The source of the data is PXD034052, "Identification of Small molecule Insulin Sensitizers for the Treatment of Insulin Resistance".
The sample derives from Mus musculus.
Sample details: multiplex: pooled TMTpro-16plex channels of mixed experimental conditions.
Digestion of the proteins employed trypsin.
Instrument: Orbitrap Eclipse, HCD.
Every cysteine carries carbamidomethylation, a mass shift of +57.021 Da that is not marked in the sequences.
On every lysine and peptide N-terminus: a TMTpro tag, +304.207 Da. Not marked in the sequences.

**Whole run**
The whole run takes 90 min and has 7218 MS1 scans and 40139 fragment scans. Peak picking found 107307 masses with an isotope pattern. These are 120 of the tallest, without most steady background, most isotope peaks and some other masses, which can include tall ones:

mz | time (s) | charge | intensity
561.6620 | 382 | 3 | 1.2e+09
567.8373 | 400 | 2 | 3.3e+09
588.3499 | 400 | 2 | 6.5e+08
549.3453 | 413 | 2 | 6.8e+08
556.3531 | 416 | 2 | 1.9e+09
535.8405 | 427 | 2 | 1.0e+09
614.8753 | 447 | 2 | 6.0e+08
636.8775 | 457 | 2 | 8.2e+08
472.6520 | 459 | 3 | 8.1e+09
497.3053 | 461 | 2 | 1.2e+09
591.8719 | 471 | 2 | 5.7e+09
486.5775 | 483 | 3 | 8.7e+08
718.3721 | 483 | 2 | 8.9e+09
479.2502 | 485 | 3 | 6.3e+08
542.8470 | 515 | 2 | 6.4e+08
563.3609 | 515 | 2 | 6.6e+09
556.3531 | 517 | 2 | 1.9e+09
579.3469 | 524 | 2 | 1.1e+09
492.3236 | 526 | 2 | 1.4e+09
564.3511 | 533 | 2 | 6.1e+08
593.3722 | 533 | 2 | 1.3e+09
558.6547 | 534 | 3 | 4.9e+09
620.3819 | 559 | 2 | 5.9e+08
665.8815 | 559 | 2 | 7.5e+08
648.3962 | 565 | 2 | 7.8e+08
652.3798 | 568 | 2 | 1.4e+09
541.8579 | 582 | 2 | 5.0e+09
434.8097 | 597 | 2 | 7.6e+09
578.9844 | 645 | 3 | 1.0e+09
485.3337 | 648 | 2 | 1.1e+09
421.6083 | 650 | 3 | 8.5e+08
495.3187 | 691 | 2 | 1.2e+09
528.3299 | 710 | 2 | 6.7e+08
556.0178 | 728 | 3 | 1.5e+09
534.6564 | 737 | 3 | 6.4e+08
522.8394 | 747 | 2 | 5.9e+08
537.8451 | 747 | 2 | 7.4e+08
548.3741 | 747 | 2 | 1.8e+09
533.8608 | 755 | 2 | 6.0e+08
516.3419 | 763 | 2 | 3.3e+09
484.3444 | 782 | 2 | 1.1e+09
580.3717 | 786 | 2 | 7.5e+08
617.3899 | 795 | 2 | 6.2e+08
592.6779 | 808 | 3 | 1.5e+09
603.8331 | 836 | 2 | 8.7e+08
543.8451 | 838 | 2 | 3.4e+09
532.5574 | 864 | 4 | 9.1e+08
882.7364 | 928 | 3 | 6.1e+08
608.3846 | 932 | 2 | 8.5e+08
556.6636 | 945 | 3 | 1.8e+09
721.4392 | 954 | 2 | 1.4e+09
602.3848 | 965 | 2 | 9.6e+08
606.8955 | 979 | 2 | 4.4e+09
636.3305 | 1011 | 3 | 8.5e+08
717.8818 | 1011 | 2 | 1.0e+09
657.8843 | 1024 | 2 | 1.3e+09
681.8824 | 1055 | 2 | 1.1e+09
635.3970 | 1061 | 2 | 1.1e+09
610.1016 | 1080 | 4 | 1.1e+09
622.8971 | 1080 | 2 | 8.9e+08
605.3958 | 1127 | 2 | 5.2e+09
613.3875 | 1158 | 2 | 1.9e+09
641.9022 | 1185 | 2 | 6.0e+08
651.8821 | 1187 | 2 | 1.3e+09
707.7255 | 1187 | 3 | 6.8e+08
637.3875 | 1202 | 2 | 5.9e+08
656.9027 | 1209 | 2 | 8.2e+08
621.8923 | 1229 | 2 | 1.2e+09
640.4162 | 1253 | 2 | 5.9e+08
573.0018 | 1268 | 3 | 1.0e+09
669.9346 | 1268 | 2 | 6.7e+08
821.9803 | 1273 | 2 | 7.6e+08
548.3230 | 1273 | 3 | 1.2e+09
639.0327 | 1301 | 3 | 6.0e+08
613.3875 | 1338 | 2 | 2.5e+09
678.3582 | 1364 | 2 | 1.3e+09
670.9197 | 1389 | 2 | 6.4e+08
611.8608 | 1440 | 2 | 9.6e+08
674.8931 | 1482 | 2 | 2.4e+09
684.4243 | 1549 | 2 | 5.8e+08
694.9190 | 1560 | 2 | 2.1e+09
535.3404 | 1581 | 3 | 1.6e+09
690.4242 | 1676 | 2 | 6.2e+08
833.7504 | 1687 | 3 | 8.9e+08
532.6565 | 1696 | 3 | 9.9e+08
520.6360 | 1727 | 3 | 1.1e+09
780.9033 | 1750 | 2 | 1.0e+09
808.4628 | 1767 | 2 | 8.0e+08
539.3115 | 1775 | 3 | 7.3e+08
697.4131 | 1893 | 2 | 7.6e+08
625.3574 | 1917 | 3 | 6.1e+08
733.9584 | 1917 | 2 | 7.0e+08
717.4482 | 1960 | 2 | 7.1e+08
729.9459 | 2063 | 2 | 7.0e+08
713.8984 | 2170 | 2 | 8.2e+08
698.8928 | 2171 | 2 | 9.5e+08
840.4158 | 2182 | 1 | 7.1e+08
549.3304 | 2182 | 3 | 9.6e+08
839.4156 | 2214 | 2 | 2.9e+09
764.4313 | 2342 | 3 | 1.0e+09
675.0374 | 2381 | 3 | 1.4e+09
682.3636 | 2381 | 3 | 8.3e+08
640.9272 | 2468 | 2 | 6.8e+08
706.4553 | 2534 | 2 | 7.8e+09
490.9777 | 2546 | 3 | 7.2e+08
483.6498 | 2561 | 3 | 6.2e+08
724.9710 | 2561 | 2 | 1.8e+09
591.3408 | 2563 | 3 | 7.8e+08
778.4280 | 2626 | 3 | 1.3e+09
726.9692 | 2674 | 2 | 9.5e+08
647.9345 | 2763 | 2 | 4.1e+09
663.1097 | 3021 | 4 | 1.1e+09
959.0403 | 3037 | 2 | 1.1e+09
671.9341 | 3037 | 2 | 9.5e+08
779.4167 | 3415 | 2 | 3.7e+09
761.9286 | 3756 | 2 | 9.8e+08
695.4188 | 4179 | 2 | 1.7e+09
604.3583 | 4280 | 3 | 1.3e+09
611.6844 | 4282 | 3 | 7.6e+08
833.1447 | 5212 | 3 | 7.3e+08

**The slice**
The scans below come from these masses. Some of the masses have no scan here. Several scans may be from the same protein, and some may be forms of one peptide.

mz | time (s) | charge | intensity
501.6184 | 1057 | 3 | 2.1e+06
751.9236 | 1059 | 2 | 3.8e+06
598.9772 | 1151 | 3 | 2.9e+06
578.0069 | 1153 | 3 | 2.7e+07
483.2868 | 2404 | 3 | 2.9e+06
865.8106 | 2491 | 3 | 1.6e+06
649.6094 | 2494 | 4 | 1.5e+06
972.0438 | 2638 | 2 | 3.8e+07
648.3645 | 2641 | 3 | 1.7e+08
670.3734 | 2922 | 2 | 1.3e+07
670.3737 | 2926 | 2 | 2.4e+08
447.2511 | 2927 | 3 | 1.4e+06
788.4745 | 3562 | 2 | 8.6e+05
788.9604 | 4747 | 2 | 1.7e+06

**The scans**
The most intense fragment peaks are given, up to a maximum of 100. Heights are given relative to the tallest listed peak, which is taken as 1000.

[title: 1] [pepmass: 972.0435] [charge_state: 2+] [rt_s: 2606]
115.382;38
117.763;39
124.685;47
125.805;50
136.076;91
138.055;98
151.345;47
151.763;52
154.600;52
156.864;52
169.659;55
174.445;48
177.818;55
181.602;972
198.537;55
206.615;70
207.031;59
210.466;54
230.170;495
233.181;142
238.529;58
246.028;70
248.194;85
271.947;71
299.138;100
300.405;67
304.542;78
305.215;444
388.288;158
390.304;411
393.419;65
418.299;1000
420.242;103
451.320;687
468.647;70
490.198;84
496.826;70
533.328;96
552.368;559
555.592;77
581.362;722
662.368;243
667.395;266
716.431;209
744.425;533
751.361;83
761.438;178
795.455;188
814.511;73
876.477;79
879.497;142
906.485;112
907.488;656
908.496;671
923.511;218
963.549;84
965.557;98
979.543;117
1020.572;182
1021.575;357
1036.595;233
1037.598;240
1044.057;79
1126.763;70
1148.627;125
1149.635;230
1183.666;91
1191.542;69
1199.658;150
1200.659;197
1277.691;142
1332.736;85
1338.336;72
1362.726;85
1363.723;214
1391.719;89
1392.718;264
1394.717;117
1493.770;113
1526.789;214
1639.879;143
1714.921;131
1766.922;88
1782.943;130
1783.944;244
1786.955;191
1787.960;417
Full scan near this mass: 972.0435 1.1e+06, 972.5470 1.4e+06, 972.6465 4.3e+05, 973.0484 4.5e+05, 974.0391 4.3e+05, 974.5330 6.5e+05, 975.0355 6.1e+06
Top candidate: LYYYIQQDTK, very high
Ions assigned: 418.299: b1+; 581.362: b2+; 451.320: y1+; 908.496: b4+ isotope; 907.488: b4+; 552.368: y2+; 744.425: b3+; 305.215: tag ion; 390.304: a1+; 667.395: y3+; 1037.598: y6+ isotope; 1036.595: y6+; 923.511: y5+; 1363.723: a8+; 716.431: a3+; 1200.659: y7+ isotope; 795.455: y4+; 1020.572: b5+; 1199.658: y7+; 879.497: a4+; 1148.627: b6+; 906.485: y5-NH3+; 136.076: immonium Y; 1391.719: b8+; 1362.726: y8+; 490.198: YYY internal

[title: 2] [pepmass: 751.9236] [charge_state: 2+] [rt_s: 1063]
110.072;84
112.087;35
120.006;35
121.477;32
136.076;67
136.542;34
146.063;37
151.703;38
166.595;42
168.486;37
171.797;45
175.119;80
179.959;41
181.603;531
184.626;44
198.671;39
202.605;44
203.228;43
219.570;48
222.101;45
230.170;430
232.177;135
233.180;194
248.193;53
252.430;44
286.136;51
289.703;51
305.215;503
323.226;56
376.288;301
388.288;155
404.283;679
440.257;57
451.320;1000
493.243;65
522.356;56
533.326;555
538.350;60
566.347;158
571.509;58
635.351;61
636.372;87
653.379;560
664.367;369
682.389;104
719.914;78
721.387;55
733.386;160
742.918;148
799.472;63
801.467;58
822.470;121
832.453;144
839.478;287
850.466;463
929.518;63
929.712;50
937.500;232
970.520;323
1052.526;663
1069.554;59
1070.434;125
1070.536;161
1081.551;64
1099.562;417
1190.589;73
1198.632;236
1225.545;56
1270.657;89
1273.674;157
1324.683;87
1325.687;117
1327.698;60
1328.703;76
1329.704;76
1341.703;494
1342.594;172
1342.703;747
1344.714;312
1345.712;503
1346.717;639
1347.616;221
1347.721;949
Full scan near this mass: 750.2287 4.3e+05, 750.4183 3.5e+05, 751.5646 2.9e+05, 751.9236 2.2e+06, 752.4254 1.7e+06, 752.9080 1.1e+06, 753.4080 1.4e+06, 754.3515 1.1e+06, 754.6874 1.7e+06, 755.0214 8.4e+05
Top candidate: VEMSVSDK, very high
Ions assigned: 451.320: y1+; 404.283: b1+; 1052.526: b7+; 653.379: y3+; 533.326: b2+; 305.215: tag ion; 850.466: b5+; 1099.562: y7+; 664.367: b3+; 970.520: y6+; 376.288: a1+; 839.478: y5+; 937.500: b6+; 733.386: b4-H2O+; 566.347: y2+; 742.918: prec-H2O++; 832.453: b5-H2O+; 822.470: a5+; 636.372: a3+; 1081.551: y7-H2O+

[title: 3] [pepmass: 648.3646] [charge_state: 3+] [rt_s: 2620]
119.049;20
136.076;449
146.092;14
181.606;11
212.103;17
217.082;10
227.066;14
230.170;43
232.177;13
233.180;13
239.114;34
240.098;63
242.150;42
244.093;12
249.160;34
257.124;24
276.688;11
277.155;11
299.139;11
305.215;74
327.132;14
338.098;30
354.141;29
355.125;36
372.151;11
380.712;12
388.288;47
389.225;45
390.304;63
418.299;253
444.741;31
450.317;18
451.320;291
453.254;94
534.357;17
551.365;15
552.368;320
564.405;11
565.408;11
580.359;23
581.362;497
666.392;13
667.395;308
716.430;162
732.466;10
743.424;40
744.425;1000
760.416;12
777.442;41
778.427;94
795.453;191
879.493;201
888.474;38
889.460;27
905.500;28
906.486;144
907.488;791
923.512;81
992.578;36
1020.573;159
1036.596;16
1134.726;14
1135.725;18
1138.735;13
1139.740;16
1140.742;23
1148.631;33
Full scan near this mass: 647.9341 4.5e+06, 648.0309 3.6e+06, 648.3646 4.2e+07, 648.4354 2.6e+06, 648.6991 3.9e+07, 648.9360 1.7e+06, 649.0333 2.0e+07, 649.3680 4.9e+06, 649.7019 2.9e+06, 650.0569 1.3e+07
The same neutral mass as scan 1, in a different charge state and at about the same time. Recurring here: that scan's b5+, b6+, y1+, y2+, y3+, y4+, y5+ and y6+.
Top candidate: LYYYIQQDTK, very high
Ions assigned: 744.425: b3+; 907.488: b4+; 581.362: b2+; 136.076: immonium Y; 552.368: y2+; 667.395: y3+; 451.320: y1+; 418.299: b1+; 879.493: a4+; 795.453: y4+; 716.430: a3+; 1020.573: b5+; 906.486: y5-NH3+; 453.254: y5-H2O++; 778.427: y4-NH3+; 923.512: y5+; 305.215: tag ion; 390.304: a1+; 389.225: y4-H2O++; 242.150: IQ internal; 777.442: y4-H2O+; 992.578: a5+; 249.160: YI-CO internal; 1148.631: b6+; 905.500: y5-H2O+; 257.124: QQ internal; 534.357: y2-H2O+; 1036.596: y6+; 327.132: YY internal; 244.093: QD internal; 372.151: QQD internal; 299.139: YY-CO internal; 277.155: YI internal; 276.688: y2++; 217.082: DT internal

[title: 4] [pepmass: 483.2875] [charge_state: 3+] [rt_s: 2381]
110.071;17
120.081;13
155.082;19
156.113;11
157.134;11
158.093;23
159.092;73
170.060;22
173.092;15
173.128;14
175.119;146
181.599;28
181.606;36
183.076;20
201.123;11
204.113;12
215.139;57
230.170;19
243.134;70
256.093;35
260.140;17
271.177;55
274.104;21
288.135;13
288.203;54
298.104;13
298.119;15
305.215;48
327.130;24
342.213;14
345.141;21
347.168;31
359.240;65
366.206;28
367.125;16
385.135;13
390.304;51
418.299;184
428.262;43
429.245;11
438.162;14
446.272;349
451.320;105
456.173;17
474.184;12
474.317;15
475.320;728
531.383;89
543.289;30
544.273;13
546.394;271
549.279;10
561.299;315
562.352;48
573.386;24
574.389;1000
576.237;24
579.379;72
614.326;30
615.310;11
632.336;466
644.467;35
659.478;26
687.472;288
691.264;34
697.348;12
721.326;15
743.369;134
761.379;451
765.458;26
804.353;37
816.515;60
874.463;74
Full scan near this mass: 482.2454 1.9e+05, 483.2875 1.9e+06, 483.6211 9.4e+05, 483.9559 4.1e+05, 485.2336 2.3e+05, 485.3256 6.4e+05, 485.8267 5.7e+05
Top candidate: LGVLEADSAIR, very high
Ions assigned: 574.389: b3+; 475.320: b2+; 632.336: y6+; 761.379: y7+; 446.272: y4+; 561.299: y5+; 687.472: b4+; 546.394: a3+; 418.299: b1+; 175.119: y1+; 743.369: y7-H2O+; 874.463: y8+; 243.134: LE internal; 359.240: y3+; 816.515: b5+; 215.139: LE-CO internal; 271.177: y2-NH3+; 288.203: y2+; 390.304: a1+; 305.215: tag ion; 428.262: y4-H2O+; 256.093: ADS-H2O internal; 614.326: y6-H2O+; 543.289: y5-H2O+; 659.478: a4+; 158.093: y1-NH3+; 274.104: ADS internal; 345.141: ADSA internal; 342.213: y3-NH3+; 544.273: y5-NH3+; 429.245: y4-NH3+; 615.310: y6-NH3+

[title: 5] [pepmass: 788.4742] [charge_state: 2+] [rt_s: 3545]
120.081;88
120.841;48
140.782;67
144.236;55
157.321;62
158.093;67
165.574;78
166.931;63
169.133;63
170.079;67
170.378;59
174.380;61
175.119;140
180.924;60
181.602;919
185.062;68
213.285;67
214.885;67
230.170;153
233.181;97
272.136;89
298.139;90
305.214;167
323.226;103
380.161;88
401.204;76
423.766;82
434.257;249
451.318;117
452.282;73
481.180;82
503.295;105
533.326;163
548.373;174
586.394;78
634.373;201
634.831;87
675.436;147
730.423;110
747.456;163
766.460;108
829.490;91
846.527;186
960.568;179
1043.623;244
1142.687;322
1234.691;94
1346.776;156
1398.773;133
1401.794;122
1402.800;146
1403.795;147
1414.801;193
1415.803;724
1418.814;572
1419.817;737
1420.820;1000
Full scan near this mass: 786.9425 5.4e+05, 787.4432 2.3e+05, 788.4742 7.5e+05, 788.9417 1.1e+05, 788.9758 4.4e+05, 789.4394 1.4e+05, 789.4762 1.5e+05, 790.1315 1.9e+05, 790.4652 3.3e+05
Top candidate: EVTIVNILTNR, very high
Ions assigned: 1142.687: y10+; 434.257: b1+; 1043.623: y9+; 634.373: b3+; 846.527: b5+; 960.568: b6+; 305.214: tag ion; 747.456: b4+; 533.326: b2+; 175.119: y1+; 730.423: y6+; 503.295: y4+; 829.490: y7+; 272.136: y2-NH3+; 158.093: y1-NH3+

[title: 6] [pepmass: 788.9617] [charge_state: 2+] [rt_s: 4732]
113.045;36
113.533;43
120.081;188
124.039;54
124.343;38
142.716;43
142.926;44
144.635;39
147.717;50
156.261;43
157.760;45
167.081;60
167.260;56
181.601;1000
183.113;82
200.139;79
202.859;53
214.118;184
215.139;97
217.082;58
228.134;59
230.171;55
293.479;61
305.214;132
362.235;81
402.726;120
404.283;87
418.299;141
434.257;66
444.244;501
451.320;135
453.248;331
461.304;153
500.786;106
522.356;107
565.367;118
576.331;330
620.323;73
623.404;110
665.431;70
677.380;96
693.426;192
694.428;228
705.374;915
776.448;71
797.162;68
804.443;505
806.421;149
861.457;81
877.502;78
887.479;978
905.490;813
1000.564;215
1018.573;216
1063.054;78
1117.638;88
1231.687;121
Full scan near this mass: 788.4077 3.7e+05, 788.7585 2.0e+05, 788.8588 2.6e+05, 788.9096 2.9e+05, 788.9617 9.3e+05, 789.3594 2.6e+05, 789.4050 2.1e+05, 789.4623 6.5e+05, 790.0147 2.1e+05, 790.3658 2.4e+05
Top candidate: GVDEVTIVNILT, very high
Ions assigned: 887.479: b6-H2O+; 705.374: b4+; 905.490: b6+; 804.443: b5+; 576.331: b3+; 1018.573: b7+; 1000.564: b7-H2O+; 214.118: VN internal; 461.304: b2+; 305.214: tag ion; 1231.687: b9+; 215.139: y2-H2O+; 677.380: a4+; 1117.638: b8+; 362.235: b1+; 200.139: NI-CO internal; 776.448: a5+; 228.134: NI internal

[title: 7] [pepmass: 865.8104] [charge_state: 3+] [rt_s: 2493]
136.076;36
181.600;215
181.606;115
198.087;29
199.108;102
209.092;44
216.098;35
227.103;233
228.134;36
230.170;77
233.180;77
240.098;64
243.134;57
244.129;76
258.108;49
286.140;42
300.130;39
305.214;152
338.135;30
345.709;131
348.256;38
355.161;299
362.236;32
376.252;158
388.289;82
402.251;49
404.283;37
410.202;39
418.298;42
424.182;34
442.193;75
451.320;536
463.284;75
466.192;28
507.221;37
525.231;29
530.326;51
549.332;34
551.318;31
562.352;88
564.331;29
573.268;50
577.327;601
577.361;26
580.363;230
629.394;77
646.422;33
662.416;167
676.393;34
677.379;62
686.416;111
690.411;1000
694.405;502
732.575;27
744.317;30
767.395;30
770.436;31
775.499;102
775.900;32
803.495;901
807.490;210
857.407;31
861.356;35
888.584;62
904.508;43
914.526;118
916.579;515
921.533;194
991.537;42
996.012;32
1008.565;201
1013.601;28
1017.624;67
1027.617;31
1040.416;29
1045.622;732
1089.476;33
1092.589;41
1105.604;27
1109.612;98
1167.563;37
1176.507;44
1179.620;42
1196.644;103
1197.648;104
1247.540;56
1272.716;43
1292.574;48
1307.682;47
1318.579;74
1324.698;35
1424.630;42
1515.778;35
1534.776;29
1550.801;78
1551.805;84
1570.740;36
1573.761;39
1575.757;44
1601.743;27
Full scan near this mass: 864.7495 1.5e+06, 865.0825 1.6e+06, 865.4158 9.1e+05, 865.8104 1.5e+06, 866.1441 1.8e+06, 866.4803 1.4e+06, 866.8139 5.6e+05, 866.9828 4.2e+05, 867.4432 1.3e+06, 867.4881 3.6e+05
Top candidate: ASNLLLEPEQSTSNLNEK, very high
Ions assigned: 690.411: b4+; 803.495: b5+; 1045.622: b7+; 577.327: b3+; 451.320: y1+; 916.579: b6+; 694.405: y3+; 355.161: PEQ internal; 227.103: EP internal; 580.363: y2+; 807.490: y4+; 1008.565: y6+; 921.533: y5+; 662.416: a4+; 376.252: b1+; 305.214: tag ion; 1197.648: y8+ isotope; 1196.644: y8+; 775.499: a5+; 199.108: EP-CO internal; 1109.612: y7+; 562.352: y2-H2O+; 1551.805: y11+ isotope; 1550.801: y11+; 463.284: b2+; 442.193: PEQS internal; 1017.624: a7+; 240.098: EQ-H2O internal; 677.379: y3-NH3+; 888.584: a6+; 243.134: LE internal; 258.108: EQ internal; 1307.682: y9-NH3+; 209.092: EP-H2O internal; 904.508: y5-NH3+; 1179.620: y8-NH3+; 991.537: y6-NH3+; 1092.589: y7-NH3+; 348.256: a1+; 228.134: NL internal; 1324.698: y9+; 216.098: QS internal; 676.393: y3-H2O+; 549.332: a3+; 775.900: y11++; 1027.617: b7-H2O+; 767.395: y11-NH3++; 198.087: QS-H2O internal

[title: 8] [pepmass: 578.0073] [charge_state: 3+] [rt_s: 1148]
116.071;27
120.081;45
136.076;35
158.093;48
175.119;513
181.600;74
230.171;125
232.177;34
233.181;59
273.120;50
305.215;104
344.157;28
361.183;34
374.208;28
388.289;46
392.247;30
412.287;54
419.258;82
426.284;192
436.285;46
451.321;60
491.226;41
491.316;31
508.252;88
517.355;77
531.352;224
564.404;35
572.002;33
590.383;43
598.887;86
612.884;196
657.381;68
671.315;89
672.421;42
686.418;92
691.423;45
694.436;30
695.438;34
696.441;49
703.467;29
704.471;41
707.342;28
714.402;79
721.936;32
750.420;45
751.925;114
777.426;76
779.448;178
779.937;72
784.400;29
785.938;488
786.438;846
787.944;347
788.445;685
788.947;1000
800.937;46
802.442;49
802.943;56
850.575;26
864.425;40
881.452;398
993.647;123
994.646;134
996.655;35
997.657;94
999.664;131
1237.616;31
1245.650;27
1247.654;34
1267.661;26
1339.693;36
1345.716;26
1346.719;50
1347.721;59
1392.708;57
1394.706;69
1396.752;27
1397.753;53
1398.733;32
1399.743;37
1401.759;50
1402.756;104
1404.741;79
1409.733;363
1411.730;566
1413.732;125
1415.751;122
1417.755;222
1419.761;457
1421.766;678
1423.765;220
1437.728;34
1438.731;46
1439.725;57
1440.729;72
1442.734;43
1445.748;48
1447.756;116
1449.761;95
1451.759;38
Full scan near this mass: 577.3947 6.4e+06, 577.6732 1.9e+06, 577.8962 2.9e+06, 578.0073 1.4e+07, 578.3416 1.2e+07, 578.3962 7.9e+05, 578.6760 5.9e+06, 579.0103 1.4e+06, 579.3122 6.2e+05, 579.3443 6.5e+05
Top candidate: NKPLYFADR, very high
Ions assigned: 175.119: y1+; 881.452: y7+; 531.352: b4++; 612.884: b5++; 426.284: b2++; 779.448: b8++; 305.215: tag ion; 686.418: b6++; 671.315: y5+; 508.252: y4+; 419.258: b1+; 657.381: y8++; 273.120: y2-NH3+; 158.093: y1-NH3+; 120.081: immonium F; 491.226: y4-NH3+; 864.425: y7-NH3+; 136.076: immonium Y; 361.183: y3+; 572.002: prec-H2O+++; 721.936: b7++; 784.400: y6+; 707.342: PLYFAD internal; 344.157: y3-NH3+; 374.208: PLY internal

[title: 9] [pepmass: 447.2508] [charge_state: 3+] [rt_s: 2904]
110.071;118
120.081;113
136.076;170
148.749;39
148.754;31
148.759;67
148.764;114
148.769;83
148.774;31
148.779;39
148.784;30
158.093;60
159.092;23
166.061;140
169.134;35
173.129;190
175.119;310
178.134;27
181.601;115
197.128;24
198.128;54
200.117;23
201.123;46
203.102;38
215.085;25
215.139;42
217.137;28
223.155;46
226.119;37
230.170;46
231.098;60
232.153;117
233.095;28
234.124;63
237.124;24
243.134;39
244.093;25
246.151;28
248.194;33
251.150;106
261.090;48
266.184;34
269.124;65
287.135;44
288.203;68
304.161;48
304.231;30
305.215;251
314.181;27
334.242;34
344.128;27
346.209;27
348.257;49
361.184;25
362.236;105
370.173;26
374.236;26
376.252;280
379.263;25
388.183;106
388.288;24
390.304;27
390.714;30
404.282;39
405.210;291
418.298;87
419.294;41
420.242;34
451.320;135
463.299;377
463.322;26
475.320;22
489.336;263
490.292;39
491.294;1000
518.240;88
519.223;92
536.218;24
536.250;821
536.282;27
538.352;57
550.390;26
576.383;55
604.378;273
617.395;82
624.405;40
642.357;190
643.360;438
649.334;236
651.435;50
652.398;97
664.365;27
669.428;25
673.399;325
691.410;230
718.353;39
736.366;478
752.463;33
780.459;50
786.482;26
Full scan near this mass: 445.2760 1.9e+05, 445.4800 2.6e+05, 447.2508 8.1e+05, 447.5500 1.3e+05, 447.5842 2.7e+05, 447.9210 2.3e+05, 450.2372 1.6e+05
Top candidate: WISIMTER, very high
Ions assigned: 491.294: b1+; 536.250: y4+; 736.366: y6+; 463.299: a1+; 673.399: b3-H2O+; 175.119: y1+; 405.210: y3+; 604.378: b2+; 305.215: tag ion; 649.334: y5+; 691.410: b3+; 173.129: IS-CO internal; 388.183: y3-NH3+; 519.223: y4-NH3+; 518.240: y4-H2O+; 158.093: y1-NH3+; 231.098: TE internal; 576.383: a2+; 304.161: y2+; 201.123: IS internal; 287.135: y2-NH3+; 718.353: y6-H2O+; 203.102: TE-CO internal; 233.095: MT internal; 786.482: b4-H2O+; 215.085: MT-H2O internal; 159.092: immonium W

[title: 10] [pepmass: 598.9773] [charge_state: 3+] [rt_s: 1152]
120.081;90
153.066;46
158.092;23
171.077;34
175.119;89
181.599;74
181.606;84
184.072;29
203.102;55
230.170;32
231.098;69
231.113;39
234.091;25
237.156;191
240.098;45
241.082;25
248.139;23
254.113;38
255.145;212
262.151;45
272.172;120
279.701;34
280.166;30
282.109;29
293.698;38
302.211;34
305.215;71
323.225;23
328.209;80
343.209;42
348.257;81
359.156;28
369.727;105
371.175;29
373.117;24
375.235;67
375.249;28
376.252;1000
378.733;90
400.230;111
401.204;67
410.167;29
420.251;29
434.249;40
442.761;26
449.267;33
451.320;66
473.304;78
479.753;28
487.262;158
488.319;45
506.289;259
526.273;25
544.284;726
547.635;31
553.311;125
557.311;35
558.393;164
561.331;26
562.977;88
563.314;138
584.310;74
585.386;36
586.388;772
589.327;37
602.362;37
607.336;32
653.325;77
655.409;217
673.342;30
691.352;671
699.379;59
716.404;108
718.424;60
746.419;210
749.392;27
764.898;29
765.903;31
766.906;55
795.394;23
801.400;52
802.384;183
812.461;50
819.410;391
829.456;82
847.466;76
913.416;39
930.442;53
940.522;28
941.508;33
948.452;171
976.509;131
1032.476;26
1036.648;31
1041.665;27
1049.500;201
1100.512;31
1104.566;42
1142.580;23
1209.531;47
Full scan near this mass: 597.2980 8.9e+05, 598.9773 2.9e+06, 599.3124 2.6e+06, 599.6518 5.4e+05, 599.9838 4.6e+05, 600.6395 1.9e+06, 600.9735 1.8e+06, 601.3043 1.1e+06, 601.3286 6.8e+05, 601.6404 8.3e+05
Top candidate: APLCTEQFGSGAPR, very high
Ions assigned: 376.252: b1+; 586.388: b3+; 544.284: y6+; 691.352: y7+; 819.410: y8+; 255.145: y2-NH3+; 746.419: b4+; 1049.500: y10+; 802.384: y8-NH3+; 948.452: y9+; 558.393: a3+; 487.262: y5+; 976.509: b6+; 272.172: y2+; 400.230: y4+; 120.081: immonium F; 175.119: y1+; 829.456: b5-H2O+; 348.257: a1+; 473.304: b2+; 847.466: b5+; 305.215: tag ion; 231.098: TE internal; 401.204: y8-H2O++; 718.424: a4+; 203.102: TE-CO internal; 930.442: y9-H2O+; 801.400: y8-H2O+; 1209.531: y11+; 343.209: y3+; 1104.566: b7+; 673.342: y7-H2O+; 371.175: PLC internal; 359.156: TEQ internal; 1032.476: y10-NH3+; 526.273: y6-H2O+; 158.092: y1-NH3+

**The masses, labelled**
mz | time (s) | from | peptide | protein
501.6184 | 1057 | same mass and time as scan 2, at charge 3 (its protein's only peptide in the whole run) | VEMSVSDK | Trmt1l (rests on one peptide)
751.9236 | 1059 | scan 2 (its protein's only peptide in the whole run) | VEMSVSDK | Trmt1l (rests on one peptide)
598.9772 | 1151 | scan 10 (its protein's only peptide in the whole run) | APLCTEQFGSGAPR | Rusf1 (rests on one peptide)
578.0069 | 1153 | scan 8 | NKPLYFADR | Anxa2
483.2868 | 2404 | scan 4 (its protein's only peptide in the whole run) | LGVLEADSAIR | Bles03 (rests on one peptide)
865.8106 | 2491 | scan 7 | ASNLLLEPEQSTSNLNEK | Rad21
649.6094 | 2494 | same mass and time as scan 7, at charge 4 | ASNLLLEPEQSTSNLNEK | Rad21
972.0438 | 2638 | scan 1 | LYYYIQQDTK | Anxa2
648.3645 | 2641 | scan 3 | LYYYIQQDTK | Anxa2
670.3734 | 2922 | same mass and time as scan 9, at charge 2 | WISIMTER | Anxa2
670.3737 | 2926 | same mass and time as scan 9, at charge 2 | WISIMTER | Anxa2
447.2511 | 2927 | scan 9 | WISIMTER | Anxa2
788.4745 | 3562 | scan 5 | EVTIVNILTNR | Anxa2
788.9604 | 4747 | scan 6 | GVDEVTIVNILT | Anxa2

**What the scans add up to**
- Scans 1, 3, 5, 6, 8 and 9: 5 peptides of Annexin A2 (Anxa2, P07356). These scans cover residues 50-63, 213-220, 265-273 and 315-324 of its 339 residues.